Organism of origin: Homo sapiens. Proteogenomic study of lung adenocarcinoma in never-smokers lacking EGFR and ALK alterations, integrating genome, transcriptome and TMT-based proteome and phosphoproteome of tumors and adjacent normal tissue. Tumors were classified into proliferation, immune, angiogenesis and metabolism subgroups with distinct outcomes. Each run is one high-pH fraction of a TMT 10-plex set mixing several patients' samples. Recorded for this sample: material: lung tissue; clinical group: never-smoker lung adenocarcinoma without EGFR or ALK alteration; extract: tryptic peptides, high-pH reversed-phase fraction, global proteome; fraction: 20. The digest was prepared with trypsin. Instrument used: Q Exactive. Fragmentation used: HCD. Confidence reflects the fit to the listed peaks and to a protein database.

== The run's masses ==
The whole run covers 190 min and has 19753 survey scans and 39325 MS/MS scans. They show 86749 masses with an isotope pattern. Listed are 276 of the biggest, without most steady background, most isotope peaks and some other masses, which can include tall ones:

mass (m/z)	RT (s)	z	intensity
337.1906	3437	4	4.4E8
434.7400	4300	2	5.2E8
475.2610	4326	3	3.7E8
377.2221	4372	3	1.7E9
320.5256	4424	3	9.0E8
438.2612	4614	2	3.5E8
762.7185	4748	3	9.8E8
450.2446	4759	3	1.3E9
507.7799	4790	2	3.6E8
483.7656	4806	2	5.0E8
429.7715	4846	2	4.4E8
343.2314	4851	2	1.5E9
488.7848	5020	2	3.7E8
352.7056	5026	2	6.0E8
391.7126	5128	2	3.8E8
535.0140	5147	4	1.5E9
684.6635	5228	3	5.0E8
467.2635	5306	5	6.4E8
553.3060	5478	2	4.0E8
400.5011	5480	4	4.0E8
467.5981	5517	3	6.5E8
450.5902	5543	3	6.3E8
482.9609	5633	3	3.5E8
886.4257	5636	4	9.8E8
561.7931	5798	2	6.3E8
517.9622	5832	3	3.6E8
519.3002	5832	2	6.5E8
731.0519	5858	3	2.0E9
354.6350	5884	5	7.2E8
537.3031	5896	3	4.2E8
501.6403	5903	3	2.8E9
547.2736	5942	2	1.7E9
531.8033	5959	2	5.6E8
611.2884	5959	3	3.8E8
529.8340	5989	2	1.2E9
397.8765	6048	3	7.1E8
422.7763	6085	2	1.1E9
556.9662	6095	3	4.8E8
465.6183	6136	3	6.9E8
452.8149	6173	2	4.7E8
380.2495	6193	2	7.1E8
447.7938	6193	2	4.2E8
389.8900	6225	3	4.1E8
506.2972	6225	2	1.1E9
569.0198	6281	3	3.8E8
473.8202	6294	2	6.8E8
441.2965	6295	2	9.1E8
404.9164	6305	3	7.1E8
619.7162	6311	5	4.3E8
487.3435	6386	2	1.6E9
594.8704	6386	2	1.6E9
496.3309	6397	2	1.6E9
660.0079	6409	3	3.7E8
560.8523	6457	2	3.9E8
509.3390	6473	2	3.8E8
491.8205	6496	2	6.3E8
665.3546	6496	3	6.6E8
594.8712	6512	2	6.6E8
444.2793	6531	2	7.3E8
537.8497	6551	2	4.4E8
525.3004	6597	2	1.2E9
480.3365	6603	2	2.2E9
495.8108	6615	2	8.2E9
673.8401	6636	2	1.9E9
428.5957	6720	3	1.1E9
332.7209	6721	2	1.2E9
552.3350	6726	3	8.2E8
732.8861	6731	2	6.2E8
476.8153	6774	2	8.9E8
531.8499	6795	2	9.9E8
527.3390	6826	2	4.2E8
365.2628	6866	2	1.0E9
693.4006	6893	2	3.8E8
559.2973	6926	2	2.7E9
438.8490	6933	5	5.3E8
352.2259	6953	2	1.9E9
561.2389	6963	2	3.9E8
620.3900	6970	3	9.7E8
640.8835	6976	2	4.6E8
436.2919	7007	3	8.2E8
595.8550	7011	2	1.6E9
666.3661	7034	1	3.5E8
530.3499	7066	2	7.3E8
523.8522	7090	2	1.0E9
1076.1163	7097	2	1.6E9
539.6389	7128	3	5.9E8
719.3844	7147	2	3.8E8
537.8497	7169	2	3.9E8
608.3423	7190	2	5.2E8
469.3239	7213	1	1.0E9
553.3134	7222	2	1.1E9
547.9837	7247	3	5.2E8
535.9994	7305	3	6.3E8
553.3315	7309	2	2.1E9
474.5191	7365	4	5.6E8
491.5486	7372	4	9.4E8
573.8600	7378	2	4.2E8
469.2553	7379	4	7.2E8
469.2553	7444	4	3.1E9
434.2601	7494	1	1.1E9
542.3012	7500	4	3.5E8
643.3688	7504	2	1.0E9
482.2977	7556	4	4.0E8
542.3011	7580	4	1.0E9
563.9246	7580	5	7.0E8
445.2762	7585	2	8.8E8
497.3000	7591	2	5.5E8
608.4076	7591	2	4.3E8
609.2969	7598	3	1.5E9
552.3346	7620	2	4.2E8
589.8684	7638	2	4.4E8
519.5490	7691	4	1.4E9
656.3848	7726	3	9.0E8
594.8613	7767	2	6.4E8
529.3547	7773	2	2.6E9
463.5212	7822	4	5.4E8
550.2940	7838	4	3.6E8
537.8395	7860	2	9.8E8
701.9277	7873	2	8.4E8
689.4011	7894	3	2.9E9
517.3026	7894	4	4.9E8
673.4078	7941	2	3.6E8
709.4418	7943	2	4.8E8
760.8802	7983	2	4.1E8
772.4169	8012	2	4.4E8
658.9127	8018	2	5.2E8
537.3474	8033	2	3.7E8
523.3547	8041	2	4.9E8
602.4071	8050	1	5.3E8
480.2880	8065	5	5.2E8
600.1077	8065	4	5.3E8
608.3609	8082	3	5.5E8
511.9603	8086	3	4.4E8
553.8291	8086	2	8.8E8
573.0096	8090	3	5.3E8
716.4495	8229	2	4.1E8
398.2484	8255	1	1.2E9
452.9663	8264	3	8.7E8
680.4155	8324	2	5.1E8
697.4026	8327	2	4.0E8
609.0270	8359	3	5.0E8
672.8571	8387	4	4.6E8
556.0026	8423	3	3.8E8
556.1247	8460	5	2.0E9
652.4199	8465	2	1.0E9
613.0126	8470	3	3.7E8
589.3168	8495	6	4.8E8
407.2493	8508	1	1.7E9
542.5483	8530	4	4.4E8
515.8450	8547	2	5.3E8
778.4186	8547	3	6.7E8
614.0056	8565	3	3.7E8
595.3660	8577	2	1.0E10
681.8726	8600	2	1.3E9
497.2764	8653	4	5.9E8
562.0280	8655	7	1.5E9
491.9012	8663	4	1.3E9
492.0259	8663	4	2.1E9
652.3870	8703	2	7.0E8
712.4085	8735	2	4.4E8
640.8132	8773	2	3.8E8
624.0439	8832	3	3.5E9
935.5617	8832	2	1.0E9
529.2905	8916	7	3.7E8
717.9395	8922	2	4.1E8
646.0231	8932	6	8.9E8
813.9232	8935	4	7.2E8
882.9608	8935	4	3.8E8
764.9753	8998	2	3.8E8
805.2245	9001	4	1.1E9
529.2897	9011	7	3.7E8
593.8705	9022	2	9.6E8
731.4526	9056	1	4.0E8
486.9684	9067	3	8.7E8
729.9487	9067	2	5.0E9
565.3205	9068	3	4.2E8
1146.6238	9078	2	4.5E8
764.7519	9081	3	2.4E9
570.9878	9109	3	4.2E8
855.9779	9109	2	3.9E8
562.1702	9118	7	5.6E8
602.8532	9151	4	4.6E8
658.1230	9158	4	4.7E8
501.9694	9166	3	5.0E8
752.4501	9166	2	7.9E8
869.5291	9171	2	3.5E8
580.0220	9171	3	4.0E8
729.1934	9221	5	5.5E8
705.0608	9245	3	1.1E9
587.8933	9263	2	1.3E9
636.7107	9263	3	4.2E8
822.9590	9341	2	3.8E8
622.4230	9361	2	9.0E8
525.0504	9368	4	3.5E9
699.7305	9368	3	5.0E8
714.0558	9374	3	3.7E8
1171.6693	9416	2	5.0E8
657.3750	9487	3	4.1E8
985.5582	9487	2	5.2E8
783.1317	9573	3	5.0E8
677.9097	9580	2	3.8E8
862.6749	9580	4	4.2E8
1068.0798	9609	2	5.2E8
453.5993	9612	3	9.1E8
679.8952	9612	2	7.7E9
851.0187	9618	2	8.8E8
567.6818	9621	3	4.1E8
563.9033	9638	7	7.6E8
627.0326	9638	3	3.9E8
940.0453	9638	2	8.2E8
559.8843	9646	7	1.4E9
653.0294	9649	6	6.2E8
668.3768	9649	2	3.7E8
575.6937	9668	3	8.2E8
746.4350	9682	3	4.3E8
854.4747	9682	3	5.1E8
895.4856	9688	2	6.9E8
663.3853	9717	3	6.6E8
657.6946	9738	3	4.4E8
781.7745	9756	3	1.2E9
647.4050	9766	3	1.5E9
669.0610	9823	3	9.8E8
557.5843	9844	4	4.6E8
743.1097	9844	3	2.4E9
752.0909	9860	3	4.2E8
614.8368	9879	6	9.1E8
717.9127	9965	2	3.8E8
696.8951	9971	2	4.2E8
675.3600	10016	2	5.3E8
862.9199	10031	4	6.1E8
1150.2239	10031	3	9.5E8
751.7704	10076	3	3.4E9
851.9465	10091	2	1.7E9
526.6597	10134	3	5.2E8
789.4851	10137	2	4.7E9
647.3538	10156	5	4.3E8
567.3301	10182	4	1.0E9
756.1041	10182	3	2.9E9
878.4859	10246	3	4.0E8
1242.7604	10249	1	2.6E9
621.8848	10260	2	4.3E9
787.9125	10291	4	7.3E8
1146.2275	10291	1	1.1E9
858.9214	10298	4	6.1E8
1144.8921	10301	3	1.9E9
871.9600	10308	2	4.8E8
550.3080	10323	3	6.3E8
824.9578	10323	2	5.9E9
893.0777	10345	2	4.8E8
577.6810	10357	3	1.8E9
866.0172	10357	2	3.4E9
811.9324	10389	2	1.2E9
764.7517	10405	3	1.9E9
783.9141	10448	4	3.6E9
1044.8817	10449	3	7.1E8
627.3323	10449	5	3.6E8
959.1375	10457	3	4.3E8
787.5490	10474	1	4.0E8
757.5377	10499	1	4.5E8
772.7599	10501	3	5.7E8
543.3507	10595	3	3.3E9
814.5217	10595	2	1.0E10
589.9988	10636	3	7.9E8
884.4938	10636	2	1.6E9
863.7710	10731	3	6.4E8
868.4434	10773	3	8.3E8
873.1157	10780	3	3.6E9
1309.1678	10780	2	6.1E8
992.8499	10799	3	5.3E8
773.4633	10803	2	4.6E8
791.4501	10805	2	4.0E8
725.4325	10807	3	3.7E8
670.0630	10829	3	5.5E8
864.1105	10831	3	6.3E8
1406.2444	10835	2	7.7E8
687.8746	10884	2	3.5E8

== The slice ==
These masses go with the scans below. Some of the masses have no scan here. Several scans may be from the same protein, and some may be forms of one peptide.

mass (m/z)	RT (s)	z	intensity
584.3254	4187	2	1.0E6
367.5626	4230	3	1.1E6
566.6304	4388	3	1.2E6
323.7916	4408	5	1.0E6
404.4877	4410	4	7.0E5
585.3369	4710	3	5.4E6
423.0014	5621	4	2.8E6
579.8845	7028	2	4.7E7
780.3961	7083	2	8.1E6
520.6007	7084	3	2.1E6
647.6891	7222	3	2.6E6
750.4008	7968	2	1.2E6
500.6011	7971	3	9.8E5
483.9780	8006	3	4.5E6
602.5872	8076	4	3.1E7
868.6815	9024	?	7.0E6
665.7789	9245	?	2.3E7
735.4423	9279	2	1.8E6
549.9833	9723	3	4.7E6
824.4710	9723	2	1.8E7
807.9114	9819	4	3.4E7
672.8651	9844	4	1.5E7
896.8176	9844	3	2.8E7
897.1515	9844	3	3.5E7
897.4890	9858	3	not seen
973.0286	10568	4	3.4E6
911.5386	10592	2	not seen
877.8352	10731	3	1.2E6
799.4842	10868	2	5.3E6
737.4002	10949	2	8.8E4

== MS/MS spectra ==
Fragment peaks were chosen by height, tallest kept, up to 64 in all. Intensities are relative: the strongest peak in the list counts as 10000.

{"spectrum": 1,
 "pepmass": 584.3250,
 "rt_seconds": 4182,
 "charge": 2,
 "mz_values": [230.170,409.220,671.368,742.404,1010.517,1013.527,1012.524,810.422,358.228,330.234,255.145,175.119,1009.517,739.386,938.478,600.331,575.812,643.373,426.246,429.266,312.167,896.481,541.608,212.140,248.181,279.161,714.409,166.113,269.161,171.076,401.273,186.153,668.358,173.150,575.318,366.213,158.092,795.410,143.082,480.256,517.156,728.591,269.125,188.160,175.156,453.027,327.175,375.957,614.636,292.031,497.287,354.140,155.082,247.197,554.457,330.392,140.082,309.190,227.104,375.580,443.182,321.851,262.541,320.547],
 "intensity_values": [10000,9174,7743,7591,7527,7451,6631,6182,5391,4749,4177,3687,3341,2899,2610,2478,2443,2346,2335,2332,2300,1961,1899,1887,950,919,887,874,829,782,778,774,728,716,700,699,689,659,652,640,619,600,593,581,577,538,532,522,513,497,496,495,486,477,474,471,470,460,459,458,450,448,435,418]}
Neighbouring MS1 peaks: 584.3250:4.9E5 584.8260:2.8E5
First choice: (+229.16)-QAGGGAAPGPR - 0.99
Peaks accounted for: internal AA 143.08, internal PG 155.08, y1-17 158.09, y1 175.12, whole tag 230.17, y2-17 255.15, y3-17 312.17, a1 330.23, b1 358.23, a2 401.27, y4-17 409.22, y4 426.25, b2 429.27, y5-17 480.26, y5 497.29, parent-18^2 575.32, parent-17^2 575.81, b5 600.33, a6 643.37, b6 671.37, a7 714.41, y9 739.39, b7 742.40, y10 810.42, b9 896.48

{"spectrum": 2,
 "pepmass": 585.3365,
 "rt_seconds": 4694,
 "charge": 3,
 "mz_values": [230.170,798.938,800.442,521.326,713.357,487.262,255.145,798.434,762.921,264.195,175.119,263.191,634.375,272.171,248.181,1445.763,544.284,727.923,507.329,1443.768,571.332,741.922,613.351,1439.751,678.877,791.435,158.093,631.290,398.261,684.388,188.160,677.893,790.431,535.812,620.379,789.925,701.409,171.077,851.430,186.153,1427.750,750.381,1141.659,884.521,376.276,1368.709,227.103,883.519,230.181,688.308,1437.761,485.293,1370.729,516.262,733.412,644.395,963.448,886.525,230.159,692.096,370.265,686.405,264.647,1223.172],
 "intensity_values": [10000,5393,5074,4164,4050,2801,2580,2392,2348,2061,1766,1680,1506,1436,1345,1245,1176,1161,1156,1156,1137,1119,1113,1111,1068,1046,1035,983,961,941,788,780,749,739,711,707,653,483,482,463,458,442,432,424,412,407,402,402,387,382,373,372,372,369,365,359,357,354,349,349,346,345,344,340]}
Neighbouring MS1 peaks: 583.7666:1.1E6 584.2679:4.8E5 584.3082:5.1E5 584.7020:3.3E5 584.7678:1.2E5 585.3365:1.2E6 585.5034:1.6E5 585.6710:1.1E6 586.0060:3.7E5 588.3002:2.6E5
First choice: (+229.16)-PASQAK(+229.16)PESQPR - 0.99
Peaks accounted for: y1-17 158.09, y1 175.12, whole tag 230.17, y2-17 255.15, y2 272.17, a2 370.27, b2 398.26, b3 485.29, y4 487.26, b6^2 521.33, y7^2 535.81, y8^2 571.33, b4 613.35, b8^2 634.38, internal SQAK(+229.16) 644.40, b9^2 677.89, y10^2 678.88, b5 684.39, y6 713.36, b10-17^2 733.41, b10^2 741.92, y8 1141.66

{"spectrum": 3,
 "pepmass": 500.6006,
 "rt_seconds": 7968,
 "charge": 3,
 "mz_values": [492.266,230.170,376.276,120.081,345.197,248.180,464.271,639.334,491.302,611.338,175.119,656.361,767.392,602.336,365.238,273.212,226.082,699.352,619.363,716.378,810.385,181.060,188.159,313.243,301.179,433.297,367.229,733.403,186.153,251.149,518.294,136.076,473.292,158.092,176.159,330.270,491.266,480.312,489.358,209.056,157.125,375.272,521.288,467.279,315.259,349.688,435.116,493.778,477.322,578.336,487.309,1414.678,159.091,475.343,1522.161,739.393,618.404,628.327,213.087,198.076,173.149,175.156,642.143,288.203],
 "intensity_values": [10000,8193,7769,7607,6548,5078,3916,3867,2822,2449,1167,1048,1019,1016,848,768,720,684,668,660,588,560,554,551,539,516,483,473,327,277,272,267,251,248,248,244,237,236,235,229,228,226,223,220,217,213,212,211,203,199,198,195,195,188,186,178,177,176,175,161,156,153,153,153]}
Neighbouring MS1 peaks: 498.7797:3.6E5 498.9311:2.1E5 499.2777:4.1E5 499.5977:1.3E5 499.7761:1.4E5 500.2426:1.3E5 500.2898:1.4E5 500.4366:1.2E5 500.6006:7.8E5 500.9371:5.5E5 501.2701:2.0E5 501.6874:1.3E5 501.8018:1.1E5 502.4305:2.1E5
First choice: (+229.16)-DFFQNQDK(+229.16) - 0.99
Peaks accounted for: imm(F) 120.08, whole tag 230.17, y3-18^2 301.18, b1 345.20, y1 376.28, a2 464.27, y2-18 473.29, y2 491.30, b2 492.27, y3-17 602.34, a3 611.34, y3 619.36, b3 639.33, y4-17 716.38, y4 733.40, a4 739.39, b4 767.39

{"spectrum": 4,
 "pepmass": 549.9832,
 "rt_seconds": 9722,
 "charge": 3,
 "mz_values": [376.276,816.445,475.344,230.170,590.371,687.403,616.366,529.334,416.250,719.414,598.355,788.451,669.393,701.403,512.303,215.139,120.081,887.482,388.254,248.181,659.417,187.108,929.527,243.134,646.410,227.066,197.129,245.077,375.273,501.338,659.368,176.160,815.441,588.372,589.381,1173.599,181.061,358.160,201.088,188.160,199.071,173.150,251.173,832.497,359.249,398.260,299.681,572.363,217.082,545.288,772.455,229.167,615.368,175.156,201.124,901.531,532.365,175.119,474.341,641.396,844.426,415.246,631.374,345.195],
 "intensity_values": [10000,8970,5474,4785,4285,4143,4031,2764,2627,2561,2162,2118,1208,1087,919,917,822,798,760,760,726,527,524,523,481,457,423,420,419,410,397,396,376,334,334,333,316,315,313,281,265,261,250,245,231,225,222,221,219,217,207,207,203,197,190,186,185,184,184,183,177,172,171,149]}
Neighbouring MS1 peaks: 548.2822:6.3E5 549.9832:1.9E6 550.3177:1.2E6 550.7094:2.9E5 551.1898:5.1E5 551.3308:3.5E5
First choice: (+229.16)-WLSAEIEDVK(+229.16) - 0.99
Peaks accounted for: internal AE 201.09, internal LS 201.12, internal EI-28 215.14, internal ED-28 217.08, internal ED-18 227.07, whole tag 230.17, internal EI 243.13, internal ED 245.08, internal IED 358.16, y1-17 359.25, y1 376.28, a1 388.25, b1 416.25, y2 475.34, a2 501.34, b2 529.33, y3-18 572.36, a3 588.37, y3 590.37, b3-18 598.36, b3 616.37, b4-18 669.39, b4 687.40, y4-18 701.40, y4 719.41, a5 788.45, b5 816.45, y5 832.50, a6 901.53, b6 929.53, b8 1173.60

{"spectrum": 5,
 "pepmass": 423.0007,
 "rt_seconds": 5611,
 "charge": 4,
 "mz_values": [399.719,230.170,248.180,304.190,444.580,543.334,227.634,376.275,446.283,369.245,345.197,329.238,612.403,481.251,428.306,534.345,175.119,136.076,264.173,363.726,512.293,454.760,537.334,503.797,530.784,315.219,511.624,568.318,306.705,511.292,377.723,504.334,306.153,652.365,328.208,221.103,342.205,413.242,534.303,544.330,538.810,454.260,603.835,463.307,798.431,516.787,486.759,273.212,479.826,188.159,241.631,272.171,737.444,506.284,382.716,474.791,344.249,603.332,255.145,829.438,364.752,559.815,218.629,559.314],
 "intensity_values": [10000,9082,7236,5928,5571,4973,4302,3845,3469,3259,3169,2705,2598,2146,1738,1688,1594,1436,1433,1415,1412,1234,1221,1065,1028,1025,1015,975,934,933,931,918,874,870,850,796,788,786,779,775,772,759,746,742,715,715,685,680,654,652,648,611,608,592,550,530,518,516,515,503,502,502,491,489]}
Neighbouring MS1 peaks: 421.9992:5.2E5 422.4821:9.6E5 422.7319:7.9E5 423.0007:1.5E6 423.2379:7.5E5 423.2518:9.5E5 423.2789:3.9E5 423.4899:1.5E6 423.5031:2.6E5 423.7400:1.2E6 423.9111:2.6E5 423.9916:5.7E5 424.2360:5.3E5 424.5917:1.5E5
First choice: (+229.16)-RPAEDYVPRK(+229.16) - 0.99
Peaks accounted for: imm(Y) 136.08, whole tag 230.17, y3-17^2 306.71, y3^2 315.22, b4^2 342.21, y4^2 364.75, y1 376.28, b5^2 399.72, y5^2 446.28, b6^2 481.25, y6^2 503.80, b7^2 530.78, b3-17 537.33, y7-18^2 559.31, y7-18^2 isotope 559.82, y7^2 568.32, y8^2 603.84, y3-17 612.40, y9^2 652.37, b5 798.43

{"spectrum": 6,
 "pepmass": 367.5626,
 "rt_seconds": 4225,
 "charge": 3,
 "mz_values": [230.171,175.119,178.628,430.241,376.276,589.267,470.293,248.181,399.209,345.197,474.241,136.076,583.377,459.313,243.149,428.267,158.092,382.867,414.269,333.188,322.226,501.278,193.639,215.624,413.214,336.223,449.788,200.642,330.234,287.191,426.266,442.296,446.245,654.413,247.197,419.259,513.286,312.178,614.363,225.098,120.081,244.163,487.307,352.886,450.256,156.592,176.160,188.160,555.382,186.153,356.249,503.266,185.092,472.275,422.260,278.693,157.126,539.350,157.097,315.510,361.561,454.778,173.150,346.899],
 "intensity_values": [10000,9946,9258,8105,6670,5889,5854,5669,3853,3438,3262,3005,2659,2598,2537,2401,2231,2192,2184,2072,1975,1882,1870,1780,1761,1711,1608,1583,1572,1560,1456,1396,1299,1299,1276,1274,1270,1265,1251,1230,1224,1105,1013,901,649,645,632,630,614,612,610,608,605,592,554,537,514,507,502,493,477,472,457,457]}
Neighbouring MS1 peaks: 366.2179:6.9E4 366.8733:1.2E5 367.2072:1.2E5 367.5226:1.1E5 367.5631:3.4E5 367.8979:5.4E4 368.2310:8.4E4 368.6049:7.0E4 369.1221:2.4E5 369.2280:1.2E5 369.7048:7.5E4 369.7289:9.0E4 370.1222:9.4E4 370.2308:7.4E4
First choice: (+229.16)-RTLAPSAR - 0.99
Peaks accounted for: y1-17 158.09, y1 175.12, b1^2 193.64, y4^2 215.62, whole tag 230.17, b2^2 244.16, y3 333.19, b4^2 336.22, parent-18^3 361.56, y4-17 413.21, b6-18^2 419.26, b6^2 428.27, y4 430.24, b7-18^2 454.78, b2-17 470.29, y5 501.28, b3-17 583.38, y6 614.36, b4-17 654.41

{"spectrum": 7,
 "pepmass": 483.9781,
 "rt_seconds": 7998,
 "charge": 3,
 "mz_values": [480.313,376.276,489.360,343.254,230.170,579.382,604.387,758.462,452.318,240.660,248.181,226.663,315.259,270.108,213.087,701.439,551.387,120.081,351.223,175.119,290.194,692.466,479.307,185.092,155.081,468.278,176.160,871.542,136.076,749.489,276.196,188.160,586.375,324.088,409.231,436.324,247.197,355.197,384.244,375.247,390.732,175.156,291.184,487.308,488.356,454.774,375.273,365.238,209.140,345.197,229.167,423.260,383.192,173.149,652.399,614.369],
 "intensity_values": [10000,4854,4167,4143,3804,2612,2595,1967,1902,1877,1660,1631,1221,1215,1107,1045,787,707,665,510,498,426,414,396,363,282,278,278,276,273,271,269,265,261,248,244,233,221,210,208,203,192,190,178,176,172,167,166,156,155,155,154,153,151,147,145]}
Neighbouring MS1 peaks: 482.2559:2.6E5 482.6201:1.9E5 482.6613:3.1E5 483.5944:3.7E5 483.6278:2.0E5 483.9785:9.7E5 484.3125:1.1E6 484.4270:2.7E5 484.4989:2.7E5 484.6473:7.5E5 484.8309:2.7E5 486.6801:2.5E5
First choice: (+229.16)-LHVLGPDLK(+229.16) - 0.99
Peaks accounted for: internal GP 155.08, internal PD-28 185.09, internal PD 213.09, whole tag 230.17, b2^2 240.66, internal GPD 270.11, b3^2 290.19, y6^3 291.18, a1 315.26, b1 343.25, y4^2 351.22, b5^2 375.25, y1 376.28, internal LGPD 383.19, a2 452.32, b2 480.31, y2 489.36, a3 551.39, b3 579.38, y3-18 586.38, y3 604.39, b4 692.47, y4 701.44, b5 749.49, y5 758.46, y6 871.54

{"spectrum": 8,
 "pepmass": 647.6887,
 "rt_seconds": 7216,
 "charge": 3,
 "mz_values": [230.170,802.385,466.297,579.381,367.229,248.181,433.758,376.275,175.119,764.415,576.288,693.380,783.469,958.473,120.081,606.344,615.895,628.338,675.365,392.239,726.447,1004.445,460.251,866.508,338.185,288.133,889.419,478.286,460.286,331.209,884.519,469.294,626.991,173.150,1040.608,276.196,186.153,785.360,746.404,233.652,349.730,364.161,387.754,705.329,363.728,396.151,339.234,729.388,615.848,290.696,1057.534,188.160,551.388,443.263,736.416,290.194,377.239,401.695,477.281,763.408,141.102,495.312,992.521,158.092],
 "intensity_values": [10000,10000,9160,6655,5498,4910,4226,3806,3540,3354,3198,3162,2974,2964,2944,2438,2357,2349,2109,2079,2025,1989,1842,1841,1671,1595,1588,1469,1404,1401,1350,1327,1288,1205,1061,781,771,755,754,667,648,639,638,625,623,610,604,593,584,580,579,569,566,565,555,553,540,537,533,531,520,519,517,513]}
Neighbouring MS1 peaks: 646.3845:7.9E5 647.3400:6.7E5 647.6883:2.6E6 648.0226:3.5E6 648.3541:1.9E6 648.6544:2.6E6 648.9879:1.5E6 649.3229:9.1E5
First choice: (+229.16)-HVLFGTVGVPEHTYR - 0.99
Peaks accounted for: imm(F) 120.08, y1-17 158.09, y1 175.12, whole tag 230.17, b2^2 233.65, b3^2 290.19, y2 338.19, a1 339.23, b4^2 363.73, internal PEH 364.16, b1 367.23, b5^2 392.24, y6^2 401.70, b6-18^2 433.76, b2 466.30, a3 551.39, y4 576.29, b3 579.38, y5 705.33, b4 726.45, b5 783.47, y6-17 785.36, y6 802.39, b6-18 866.51, b6 884.52, y8 958.47, b8 1040.61, y9 1057.53

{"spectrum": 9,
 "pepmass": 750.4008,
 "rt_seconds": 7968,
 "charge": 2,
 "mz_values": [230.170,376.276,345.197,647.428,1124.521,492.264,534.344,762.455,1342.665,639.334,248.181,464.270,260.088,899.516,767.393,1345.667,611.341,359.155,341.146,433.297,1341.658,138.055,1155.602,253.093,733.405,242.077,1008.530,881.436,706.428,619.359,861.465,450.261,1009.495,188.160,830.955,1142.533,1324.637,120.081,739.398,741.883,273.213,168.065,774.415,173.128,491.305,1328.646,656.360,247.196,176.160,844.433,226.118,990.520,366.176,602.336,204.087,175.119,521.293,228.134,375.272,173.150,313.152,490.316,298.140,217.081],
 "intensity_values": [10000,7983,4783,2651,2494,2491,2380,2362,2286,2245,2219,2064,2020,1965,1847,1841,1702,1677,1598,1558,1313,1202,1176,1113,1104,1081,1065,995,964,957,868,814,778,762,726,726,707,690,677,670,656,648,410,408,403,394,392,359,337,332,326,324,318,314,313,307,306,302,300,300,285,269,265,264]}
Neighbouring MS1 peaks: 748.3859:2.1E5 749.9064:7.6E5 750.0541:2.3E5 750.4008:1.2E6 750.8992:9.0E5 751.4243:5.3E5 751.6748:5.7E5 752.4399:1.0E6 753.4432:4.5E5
The same neutral mass as scan 3, at another charge and at about the same time. Shared peaks include scan 3's b1, b2, b3, b4, y1, y2, y3 and y4.
First choice: (+229.16)-DFFQNQDK(+229.16) - 0.99
Peaks accounted for: imm(F) 120.08, whole tag 230.17, b1 345.20, y1 376.28, a2 464.27, y2 491.31, b2 492.26, y3-17 602.34, a3 611.34, y3 619.36, b3 639.33, y4 733.41, a4 739.40, parent-17^2 741.88, b4 767.39, y5-17 844.43, y5 861.47, b5 881.44, y6-18 990.52, y6 1008.53, b6 1009.50, b7 1124.52, y7 1155.60

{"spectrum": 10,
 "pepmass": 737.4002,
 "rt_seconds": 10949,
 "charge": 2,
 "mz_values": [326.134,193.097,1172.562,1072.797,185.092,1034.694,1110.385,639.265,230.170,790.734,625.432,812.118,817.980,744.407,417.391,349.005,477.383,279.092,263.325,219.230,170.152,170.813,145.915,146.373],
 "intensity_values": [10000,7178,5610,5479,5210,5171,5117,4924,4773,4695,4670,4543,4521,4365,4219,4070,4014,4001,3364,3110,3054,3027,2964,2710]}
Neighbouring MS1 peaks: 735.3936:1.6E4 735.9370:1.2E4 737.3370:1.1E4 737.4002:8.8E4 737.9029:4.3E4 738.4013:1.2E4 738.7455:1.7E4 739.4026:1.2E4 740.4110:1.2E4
First choice: unidentified

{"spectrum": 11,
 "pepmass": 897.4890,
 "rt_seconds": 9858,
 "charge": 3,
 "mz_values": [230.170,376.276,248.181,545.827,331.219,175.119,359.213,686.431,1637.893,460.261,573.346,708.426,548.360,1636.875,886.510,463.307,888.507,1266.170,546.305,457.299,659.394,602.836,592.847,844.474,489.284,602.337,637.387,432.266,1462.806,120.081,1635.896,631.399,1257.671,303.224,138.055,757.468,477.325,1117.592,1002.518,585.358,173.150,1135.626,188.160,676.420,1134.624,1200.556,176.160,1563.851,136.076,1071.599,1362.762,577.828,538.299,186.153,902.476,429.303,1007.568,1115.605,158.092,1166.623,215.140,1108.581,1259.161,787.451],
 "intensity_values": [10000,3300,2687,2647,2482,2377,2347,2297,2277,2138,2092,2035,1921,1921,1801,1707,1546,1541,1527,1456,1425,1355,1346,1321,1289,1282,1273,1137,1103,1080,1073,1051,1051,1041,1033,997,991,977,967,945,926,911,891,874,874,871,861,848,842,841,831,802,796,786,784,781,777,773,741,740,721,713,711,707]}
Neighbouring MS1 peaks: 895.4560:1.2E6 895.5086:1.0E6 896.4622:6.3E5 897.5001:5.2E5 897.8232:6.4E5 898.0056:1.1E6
First choice: (+229.16)-ETLIAEIEELDRQNQEATK(+229.16) as its M+2 isotope - 0.95
Peaks accounted for: whole tag 230.17, a1 331.22, b1 359.21, y1 376.28, a2 432.27, b2 460.26, y2 477.33, y3 548.36, b3 573.35, y8^2 602.34, y8^2 isotope 602.84, y4-18 659.39, b4 686.43, b5 757.47, y5-18 787.45, b6 886.51, y6-17 902.48, b9 1257.67

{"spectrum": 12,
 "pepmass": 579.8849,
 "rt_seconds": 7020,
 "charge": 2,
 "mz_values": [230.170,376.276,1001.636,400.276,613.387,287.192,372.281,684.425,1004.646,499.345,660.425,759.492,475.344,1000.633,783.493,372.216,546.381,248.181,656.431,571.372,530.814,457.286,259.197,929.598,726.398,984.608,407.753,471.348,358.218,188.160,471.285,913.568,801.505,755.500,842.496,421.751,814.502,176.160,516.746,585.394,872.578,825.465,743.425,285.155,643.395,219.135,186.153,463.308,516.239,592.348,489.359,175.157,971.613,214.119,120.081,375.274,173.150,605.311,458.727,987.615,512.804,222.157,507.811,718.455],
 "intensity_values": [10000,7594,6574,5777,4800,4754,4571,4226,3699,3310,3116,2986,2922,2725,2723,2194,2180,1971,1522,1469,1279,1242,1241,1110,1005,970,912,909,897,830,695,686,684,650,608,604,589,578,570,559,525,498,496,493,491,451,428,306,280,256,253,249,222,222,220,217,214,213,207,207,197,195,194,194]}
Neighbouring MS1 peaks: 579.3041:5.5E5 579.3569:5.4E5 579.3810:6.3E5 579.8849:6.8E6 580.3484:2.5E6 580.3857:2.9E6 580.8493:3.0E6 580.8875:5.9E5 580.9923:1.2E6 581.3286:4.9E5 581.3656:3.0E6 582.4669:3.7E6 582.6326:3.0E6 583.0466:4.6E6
First choice: (+229.16)-GIVNAVK(+229.16) - 0.98
Peaks accounted for: internal VN 214.12, whole tag 230.17, a1 259.20, internal VNA 285.16, b1 287.19, a2 372.28, y1 376.28, b2 400.28, a3 471.35, y2 475.34, b3 499.35, y3 546.38, parent-17^2 571.37, a4 585.39, b4 613.39, y4-17 643.40, a5 656.43, y4 660.43, b5 684.43, a6 755.50, y5 759.49, b6 783.49, y6 872.58

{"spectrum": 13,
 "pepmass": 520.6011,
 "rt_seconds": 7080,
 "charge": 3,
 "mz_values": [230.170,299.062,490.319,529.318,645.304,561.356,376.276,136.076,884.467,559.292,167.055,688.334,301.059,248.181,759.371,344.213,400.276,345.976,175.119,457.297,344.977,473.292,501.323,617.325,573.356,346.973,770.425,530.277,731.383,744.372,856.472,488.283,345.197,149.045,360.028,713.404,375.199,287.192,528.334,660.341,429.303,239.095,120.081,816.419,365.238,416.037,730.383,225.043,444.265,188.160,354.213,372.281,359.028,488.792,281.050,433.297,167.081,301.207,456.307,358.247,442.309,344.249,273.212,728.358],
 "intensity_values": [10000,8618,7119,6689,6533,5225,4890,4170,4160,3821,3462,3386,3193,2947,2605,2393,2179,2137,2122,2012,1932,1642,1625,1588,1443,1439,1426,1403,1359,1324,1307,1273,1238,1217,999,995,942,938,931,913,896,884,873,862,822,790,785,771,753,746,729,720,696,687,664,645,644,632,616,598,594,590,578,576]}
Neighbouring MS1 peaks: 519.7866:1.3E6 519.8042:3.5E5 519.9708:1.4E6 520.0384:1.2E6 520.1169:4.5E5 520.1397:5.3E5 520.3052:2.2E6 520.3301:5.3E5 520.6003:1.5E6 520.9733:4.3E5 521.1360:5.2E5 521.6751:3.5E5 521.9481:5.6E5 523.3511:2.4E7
First choice: (+229.16)-ANDDVAQEIAER - 0.90
Peaks accounted for: y1 175.12, whole tag 230.17, a1 273.21, b1 301.21, y3 375.20, y4 488.28, b3 530.28, y5 617.33, b4 645.30, y6-17 728.36, b5 744.37, y7 816.42

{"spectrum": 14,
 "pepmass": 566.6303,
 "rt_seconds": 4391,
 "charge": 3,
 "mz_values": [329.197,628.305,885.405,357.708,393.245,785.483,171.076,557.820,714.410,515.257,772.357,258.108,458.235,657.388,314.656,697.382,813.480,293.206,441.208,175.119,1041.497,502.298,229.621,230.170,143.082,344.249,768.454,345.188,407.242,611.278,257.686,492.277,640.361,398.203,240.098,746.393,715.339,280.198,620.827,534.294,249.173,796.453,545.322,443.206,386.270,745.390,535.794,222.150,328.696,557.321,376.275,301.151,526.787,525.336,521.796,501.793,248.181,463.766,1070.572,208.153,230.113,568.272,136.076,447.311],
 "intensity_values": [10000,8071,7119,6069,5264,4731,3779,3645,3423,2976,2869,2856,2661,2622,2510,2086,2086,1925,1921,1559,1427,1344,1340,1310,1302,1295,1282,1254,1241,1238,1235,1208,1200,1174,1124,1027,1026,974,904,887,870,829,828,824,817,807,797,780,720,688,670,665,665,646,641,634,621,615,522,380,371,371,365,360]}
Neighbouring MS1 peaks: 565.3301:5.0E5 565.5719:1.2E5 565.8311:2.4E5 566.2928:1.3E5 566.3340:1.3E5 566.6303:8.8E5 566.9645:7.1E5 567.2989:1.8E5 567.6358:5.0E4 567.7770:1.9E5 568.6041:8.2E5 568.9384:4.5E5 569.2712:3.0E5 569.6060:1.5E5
First choice: (+229.16)-RGVDGVP(+15.99)GSP(+15.99)GP(+15.99)P(+15.99)GR - 0.75; or another sequence or form - 0.25
Peaks accounted for: internal P(+15.99)G-28 143.08, internal P(+15.99)G 171.08, y1 175.12, b2^2 222.15, y4^2 229.62, whole tag 230.17, internal P(+15.99)GS-18 240.10, internal P(+15.99)GS 258.11, y6^2 314.66, b4^2 329.20, y3 345.19, b5^2 357.71, b1 386.27, b6^2 407.24, y4-17 441.21, y9^2 443.21, y4 458.24, b7^2 463.77, b8^2 492.28, y5 515.26, b3-17 525.34, b9-18^2 526.79, b9^2 535.79, y6-17 611.28, b11^2 620.83, y6 628.31, b4-17 640.36, b4 657.39, b5-17 697.38, b5 714.41, y7 715.34, y8 772.36, a6 785.48, b6-17 796.45, b6 813.48, y9 885.41, y11 1041.50, b9 1070.57

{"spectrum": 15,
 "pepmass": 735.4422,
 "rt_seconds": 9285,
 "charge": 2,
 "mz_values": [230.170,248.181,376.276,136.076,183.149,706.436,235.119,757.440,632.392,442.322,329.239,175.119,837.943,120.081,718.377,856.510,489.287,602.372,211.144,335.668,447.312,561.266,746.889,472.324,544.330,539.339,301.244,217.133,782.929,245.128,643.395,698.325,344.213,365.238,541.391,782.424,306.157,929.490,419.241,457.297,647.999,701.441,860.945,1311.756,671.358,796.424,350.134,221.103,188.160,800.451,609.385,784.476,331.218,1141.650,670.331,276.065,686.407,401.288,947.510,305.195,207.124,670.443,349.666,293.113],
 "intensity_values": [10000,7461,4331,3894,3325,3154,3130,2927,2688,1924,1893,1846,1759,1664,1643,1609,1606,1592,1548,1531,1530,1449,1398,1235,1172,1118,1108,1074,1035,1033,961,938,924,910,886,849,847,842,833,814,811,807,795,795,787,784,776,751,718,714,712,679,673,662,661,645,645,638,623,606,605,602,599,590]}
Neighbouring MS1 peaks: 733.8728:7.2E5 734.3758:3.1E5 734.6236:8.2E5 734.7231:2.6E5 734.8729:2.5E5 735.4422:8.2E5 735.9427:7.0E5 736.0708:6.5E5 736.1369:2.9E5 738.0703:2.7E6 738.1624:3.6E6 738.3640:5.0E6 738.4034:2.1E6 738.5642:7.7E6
First choice: (+229.16)-VLVENFYK(+229.16) - 0.99
Peaks accounted for: imm(F) 120.08, imm(Y) 136.08, whole tag 230.17, a1 301.24, b1 329.24, y1 376.28, b2 442.32, y2 539.34, b3 541.39, y3 686.41, b5 784.48, y4 800.45, y5 929.49, y7 1141.65

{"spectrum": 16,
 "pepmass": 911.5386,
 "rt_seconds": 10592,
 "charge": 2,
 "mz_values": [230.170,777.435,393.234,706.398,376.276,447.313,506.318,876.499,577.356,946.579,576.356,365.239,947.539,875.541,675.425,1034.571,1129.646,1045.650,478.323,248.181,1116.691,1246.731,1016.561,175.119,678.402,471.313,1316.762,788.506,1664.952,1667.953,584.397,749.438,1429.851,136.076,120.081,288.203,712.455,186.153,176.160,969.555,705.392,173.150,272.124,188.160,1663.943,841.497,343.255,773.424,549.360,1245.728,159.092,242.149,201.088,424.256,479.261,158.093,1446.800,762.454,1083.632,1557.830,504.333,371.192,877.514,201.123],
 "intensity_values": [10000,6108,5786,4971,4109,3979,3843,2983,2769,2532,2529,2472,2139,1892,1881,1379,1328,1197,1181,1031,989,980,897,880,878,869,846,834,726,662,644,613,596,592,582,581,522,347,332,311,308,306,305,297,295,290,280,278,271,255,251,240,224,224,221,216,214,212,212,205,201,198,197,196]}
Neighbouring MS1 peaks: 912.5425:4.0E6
First choice: (+229.16)-YIAEAVASIVEAK(+229.16) - 0.99
Peaks accounted for: imm(Y) 136.08, internal AE 201.09, internal SI 201.12, whole tag 230.17, internal AVA 242.15, internal AEA 272.12, a1 365.24, internal AEAV 371.19, y1 376.28, b1 393.23, y2 447.31, a2 478.32, b2 506.32, a3 549.36, y3 576.36, b3 577.36, y4 675.43, a4 678.40, b4 706.40, a5 749.44, b5 777.44, y5 788.51, y6 875.54, b6 876.50, y7 946.58, b7 947.54, b8-18 1016.56, b8 1034.57, y8 1045.65, y9 1116.69, b9-18 1129.65, y10 1245.73, b10 1246.73, y11 1316.76, y12 1429.85, b12 1446.80

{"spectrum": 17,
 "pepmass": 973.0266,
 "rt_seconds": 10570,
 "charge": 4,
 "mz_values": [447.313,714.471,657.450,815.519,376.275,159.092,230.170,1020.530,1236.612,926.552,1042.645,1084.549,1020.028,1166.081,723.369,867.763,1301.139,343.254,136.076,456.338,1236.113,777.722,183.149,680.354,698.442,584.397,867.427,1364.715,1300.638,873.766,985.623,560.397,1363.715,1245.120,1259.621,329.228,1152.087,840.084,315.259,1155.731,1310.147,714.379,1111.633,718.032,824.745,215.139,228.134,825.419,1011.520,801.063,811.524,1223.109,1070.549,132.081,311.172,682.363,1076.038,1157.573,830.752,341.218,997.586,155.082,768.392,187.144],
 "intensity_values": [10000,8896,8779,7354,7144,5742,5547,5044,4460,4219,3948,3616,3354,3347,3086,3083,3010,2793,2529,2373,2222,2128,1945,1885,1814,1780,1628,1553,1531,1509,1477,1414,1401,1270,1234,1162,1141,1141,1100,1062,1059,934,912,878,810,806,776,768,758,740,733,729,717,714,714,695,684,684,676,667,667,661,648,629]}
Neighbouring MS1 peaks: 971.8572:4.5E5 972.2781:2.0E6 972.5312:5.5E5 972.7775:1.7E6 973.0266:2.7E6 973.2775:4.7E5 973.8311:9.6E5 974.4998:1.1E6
First choice: (+229.16)-LIQNLDANHDGRISFDEYWTLIGGITGPIAK(+229.16) as its M+3 isotope - 0.99
Peaks accounted for: imm(Y) 136.08, internal GP 155.08, imm(W) 159.09, internal TL-28 187.14, internal TL 215.14, internal NL 228.13, whole tag 230.17, a1 315.26, y4^2 329.23, internal LIGG 341.22, b1 343.25, y1 376.28, y2 447.31, b2 456.34, y3 560.40, b3 584.40, y4 657.45, b16^3 680.35, b10^2 682.36, b4 698.44, y5 714.47, b17^3 723.37, b18^3 777.72, b5 811.52, y6 815.52, b6 926.55, y8 985.62, b7 997.59, b16-17^2 1011.52, b16^2 1020.03, b16^2 isotope 1020.53, y9 1042.65, b17-17^2 1076.04, b17^2 1084.55, b8 1111.63, y10 1155.73, b18-17^2 1157.57, b18^2 1166.08, b20-18^2 1300.64, b20-17^2 1301.14, b10 1363.72, b10 isotope 1364.72

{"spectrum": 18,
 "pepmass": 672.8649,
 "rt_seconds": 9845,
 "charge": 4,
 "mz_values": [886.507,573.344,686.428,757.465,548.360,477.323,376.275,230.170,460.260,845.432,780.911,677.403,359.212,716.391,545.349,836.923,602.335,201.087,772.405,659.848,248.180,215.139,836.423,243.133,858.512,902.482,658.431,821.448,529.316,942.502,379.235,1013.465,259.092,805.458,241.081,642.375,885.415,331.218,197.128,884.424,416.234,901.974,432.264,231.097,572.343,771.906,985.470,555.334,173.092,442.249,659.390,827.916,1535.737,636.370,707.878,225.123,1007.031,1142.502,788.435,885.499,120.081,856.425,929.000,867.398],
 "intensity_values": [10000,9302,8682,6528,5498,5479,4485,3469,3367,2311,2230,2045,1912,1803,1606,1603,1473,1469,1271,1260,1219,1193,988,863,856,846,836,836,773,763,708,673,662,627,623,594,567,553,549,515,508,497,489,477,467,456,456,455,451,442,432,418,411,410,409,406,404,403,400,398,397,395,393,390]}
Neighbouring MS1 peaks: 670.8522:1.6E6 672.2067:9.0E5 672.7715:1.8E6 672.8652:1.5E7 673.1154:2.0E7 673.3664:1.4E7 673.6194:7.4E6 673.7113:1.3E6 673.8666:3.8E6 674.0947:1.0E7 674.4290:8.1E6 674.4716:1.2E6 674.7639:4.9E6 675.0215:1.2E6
First choice: (+229.16)-ETLIAEIEELDRQNQEATK(+229.16) - 0.99
Peaks accounted for: internal AT 173.09, internal TL-18 197.13, internal AE 201.09, internal TL 215.14, internal EI-18 225.12, whole tag 230.17, internal EE-28 231.10, internal EE-18 241.08, internal EI 243.13, internal EE 259.09, a1 331.22, b1 359.21, y1 376.28, a2 432.26, b2-18 442.25, b2 460.26, y2 477.32, a3 545.35, y3 548.36, b3-18 555.33, b3 573.34, y8^2 602.34, a4 658.43, y4-18 659.39, y9^2 659.85, y4 677.40, b4 686.43, y10-17^2 707.88, y10^2 716.39, b5 757.47, y11-18^2 771.91, y11-17^2 772.41, y11^2 780.91, y5-17 788.44, y5 805.46, b12^2 821.45, y12-18^2 836.42, y12-17^2 836.92, y12^2 845.43, a6 858.51, b6 886.51, y13^2 901.97, y6-17 902.48, b14^2 942.50

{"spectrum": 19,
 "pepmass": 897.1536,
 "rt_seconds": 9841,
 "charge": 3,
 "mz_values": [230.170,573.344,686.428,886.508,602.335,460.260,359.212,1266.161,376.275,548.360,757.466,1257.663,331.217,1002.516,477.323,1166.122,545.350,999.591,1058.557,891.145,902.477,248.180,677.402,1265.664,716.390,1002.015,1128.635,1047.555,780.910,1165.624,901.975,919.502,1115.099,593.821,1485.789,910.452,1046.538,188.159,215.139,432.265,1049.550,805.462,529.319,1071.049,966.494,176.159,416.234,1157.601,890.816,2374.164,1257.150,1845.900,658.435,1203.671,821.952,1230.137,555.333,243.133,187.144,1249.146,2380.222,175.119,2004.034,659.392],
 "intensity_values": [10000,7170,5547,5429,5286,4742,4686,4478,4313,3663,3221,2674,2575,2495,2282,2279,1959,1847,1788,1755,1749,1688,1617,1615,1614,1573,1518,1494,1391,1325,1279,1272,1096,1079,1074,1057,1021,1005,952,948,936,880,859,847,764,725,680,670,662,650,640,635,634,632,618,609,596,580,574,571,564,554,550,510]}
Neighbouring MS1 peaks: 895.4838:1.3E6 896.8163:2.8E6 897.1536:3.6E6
First choice: (+229.16)-ETLIAEIEELDRQNQEATK(+229.16) as its M+1 isotope - 0.99
Peaks accounted for: internal TL-28 187.14, internal TL 215.14, whole tag 230.17, internal EI 243.13, a1 331.22, b1 359.21, y1 376.28, a2 432.27, b2 460.26, y2 477.32, a3 545.35, y3 548.36, b3-18 555.33, b3 573.34, y8-17^2 593.82, y8^2 602.34, a4 658.44, y4-18 659.39, y4 677.40, b4 686.43, y10^2 716.39, b5 757.47, y11^2 780.91, y5 805.46, b6 886.51, parent-18^3 890.82, parent-17^3 891.15, y13^2 901.98, y6-17 902.48, y6 919.50, y14^2 966.49, b7 999.59, y15^2 1002.02, y15^2 isotope 1002.52, y7 1047.56, y16-18^2 1049.55, y16^2 1058.56, b16^2 1071.05, y17^2 1115.10, b8 1128.64, y18^2 1165.62, y18^2 isotope 1166.12, y8 1203.67, b11 1485.79

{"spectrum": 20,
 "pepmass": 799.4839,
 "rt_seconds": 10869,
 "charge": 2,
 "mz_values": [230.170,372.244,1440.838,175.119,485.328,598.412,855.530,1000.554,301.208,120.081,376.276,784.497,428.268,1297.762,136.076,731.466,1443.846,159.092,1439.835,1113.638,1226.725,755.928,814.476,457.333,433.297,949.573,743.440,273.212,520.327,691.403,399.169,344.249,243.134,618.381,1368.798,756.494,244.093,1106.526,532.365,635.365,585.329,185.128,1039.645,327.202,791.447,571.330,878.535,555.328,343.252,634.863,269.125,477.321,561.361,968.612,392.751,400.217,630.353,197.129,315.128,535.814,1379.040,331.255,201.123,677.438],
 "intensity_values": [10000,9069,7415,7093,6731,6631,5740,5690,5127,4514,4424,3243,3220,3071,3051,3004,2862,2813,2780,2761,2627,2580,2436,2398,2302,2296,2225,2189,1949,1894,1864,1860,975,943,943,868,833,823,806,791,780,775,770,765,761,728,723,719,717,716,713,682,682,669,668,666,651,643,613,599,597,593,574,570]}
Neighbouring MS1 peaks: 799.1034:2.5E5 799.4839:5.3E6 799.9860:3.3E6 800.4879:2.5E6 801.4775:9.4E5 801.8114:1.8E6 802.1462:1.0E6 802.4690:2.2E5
First choice: (+229.16)-AALLWALAAALER - 0.99
Peaks accounted for: imm(W) 159.09, y1 175.12, internal AL 185.13, whole tag 230.17, internal LE 243.13, a1 273.21, b1 301.21, internal ALAA 327.20, a2 344.25, b2 372.24, y3-17 400.22, a3 457.33, b3 485.33, b4 598.41, y6 630.35, y7 743.44, a5 756.49, b5 784.50, y8 814.48, b6 855.53, b7 968.61, y9 1000.55, b8 1039.65, y10 1113.64, y11 1226.73, y12 1297.76

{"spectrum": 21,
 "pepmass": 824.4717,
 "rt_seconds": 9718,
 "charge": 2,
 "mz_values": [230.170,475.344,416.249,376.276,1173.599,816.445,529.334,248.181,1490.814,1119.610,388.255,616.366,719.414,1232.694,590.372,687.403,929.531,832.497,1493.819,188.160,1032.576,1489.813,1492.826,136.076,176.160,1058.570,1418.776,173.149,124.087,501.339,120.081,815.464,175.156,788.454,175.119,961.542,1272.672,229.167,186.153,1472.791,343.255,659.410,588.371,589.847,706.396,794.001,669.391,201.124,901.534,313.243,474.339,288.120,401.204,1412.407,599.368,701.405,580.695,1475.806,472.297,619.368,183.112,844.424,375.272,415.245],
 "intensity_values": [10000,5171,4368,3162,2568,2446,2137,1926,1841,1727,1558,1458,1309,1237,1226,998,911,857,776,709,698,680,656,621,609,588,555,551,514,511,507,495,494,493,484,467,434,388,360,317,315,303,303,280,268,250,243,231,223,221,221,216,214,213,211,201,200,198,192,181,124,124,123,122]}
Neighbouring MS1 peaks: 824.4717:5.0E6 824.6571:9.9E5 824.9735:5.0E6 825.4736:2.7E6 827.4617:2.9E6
Same neutral mass as scan 4, in a different charge state and at about the same time. Recurring here: scan 4's b5, b6, b8, y1, y2, y3, y4 and y5.
First choice: (+229.16)-WLSAEIEDVK(+229.16) - 0.99
Peaks accounted for: internal LS-18 183.11, internal LS 201.12, whole tag 230.17, internal SAE 288.12, y1 376.28, a1 388.26, internal LSAE 401.20, b1 416.25, y2 475.34, a2 501.34, b2 529.33, a3 588.37, y3 590.37, b3 616.37, a4 659.41, b4-18 669.39, b4 687.40, y4-18 701.41, y4 719.41, a5 788.45, parent-18^2 815.46, b5 816.45, y5 832.50, a6 901.53, b6 929.53, y6 961.54, y7 1032.58, b7 1058.57, y8 1119.61, b8 1173.60, y9 1232.69, b9 1272.67

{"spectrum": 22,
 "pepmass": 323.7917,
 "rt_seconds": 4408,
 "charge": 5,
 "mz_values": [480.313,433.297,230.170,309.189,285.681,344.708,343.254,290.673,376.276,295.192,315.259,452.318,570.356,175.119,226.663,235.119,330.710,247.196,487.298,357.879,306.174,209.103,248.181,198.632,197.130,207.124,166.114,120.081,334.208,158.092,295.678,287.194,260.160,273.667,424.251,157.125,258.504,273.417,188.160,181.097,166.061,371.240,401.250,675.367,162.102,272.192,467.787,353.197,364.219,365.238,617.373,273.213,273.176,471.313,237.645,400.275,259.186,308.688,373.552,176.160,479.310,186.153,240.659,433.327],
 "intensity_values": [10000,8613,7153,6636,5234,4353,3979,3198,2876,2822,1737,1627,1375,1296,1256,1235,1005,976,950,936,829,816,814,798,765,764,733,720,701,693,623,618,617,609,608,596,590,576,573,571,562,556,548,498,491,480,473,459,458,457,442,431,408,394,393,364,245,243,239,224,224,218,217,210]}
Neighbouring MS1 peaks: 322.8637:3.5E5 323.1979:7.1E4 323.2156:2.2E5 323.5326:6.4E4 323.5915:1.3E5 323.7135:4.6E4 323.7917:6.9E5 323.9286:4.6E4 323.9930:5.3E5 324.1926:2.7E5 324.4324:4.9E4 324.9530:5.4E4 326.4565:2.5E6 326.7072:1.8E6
First choice: (+229.16)-LHHALM(+15.99)PHGK(+229.16) - 0.98
Peaks accounted for: internal PH-28 207.12, internal HA 209.10, whole tag 230.17, internal PH 235.12, b2^2 240.66, y3^2 285.68, b3^2 309.19, a1 315.26, y4^2 334.21, b1 343.25, b4^2 344.71, y1 376.28, b5^2 401.25, y2 433.30, a2 452.32, b2 480.31, y3 570.36, b3 617.37

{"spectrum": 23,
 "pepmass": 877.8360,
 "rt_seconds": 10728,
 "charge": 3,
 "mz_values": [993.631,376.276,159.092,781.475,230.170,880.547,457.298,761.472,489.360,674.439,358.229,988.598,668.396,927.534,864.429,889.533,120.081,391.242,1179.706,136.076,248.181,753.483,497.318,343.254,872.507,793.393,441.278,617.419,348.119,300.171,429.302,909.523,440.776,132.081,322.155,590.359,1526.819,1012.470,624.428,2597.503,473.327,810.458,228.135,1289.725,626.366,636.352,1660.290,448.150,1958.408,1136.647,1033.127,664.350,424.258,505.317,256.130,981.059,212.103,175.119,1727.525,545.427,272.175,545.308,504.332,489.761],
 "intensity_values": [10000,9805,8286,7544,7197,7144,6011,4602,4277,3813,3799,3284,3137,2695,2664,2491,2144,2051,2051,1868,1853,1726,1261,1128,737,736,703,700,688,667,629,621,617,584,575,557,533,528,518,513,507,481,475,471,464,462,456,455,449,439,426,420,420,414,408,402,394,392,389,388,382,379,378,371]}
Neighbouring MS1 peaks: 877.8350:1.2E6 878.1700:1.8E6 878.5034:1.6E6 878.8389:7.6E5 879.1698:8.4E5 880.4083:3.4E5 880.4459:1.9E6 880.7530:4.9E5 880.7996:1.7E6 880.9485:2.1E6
First choice: (+229.16)-QVPGGLVLWYDSVVQSGQLK(+229.16) - 0.99
Peaks accounted for: imm(Y) 136.08, imm(W) 159.09, internal PGG 212.10, internal VQ 228.14, whole tag 230.17, internal LW-28 272.18, internal LW 300.17, b1 358.23, y1 376.28, internal PGGLV 424.26, a2 429.30, b2 457.30, y2 489.36, y3 617.42, b5 668.40, y4 674.44, a6 753.48, y5 761.47, b6 781.48, y6-17 872.51, b7 880.55, y6 889.53, y7 988.60, b8 993.63, b9 1179.71, y10 1289.73, b12-18 1526.82

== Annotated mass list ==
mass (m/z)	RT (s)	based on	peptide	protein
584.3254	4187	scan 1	(+229.16)-QAGGGAAPGPR	MIB2
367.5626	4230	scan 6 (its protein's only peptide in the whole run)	(+229.16)-RTLAPSAR	KDM5C (rests on one peptide)
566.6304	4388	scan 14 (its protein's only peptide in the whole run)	(+229.16)-RGVDGVP(+15.99)GSP(+15.99)GP(+15.99)P(+15.99)GR (uncertain)	COL4A4, if the peptide is right (rests on one peptide)
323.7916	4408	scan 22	(+229.16)-LHHALM(+15.99)PHGK(+229.16)	NDUFA9
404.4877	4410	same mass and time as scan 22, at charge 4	(+229.16)-LHHALM(+15.99)PHGK(+229.16)	NDUFA9
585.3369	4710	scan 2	(+229.16)-PASQAK(+229.16)PESQPR	TCEAL3 (or a close relative)
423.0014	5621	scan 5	(+229.16)-RPAEDYVPRK(+229.16)	TCEAL3 (or a close relative)
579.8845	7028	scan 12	(+229.16)-GIVNAVK(+229.16)	NDUFA9
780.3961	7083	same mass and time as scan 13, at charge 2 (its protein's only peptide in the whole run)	(+229.16)-ANDDVAQEIAER	POGLUT1 (rests on one peptide)
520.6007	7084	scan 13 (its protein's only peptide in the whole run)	(+229.16)-ANDDVAQEIAER	POGLUT1 (rests on one peptide)
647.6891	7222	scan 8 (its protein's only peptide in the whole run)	(+229.16)-HVLFGTVGVPEHTYR	THY1 (rests on one peptide)
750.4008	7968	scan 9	(+229.16)-DFFQNQDK(+229.16)	ENGASE
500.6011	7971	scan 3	(+229.16)-DFFQNQDK(+229.16)	ENGASE
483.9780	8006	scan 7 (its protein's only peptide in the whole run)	(+229.16)-LHVLGPDLK(+229.16)	MST1R (rests on one peptide)
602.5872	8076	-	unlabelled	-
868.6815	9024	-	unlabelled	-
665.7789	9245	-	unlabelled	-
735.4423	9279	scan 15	(+229.16)-VLVENFYK(+229.16)	S100A16
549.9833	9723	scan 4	(+229.16)-WLSAEIEDVK(+229.16)	NDUFA9
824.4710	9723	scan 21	(+229.16)-WLSAEIEDVK(+229.16)	NDUFA9
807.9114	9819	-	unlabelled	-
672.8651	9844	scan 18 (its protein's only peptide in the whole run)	(+229.16)-ETLIAEIEELDRQNQEATK(+229.16)	TRIP11 (rests on one peptide)
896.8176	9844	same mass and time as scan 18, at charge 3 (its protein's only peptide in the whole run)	(+229.16)-ETLIAEIEELDRQNQEATK(+229.16)	TRIP11 (rests on one peptide)
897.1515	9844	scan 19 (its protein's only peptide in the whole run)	(+229.16)-ETLIAEIEELDRQNQEATK(+229.16) as its M+1 isotope	TRIP11 (rests on one peptide)
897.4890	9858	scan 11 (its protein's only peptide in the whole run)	(+229.16)-ETLIAEIEELDRQNQEATK(+229.16) as its M+2 isotope	TRIP11 (rests on one peptide)
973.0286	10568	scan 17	(+229.16)-LIQNLDANHDGRISFDEYWTLIGGITGPIAK(+229.16) as its M+3 isotope	S100A16
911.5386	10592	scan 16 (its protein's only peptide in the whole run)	(+229.16)-YIAEAVASIVEAK(+229.16)	UPF2 (rests on one peptide)
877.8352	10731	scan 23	(+229.16)-QVPGGLVLWYDSVVQSGQLK(+229.16)	ENGASE
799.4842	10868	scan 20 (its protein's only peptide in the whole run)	(+229.16)-AALLWALAAALER	ALDH16A1 (rests on one peptide)
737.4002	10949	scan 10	unlabelled	-

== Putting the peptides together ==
- Scans 2 and 5: 2 peptides of Transcription elongation factor A protein-like 3 (TCEAL3, Q969E4). These scans cover residues 84-95 and 100-109 of its 200 residues. Each could also come from a close relative.
- Scans 3, 9 and 23: 2 peptides of Cytosolic endo-beta-N-acetylglucosaminidase (ENGASE, Q8NFI3). These scans cover residues 262-281 and 374-381 of its 743 residues.
- Scans 4, 12, 21 and 22: 3 peptides of NADH dehydrogenase [ubiquinone] 1 alpha subcomplex subunit 9, mitochondrial (NDUFA9, Q16795). These scans cover residues 36-45, 248-254 and 361-370 of its 377 residues.
- Scans 15 and 17: 2 peptides of Protein S100-A16 (S100A16, Q96FQ6). These scans cover residues 14-21 and 62-92 of its 103 residues.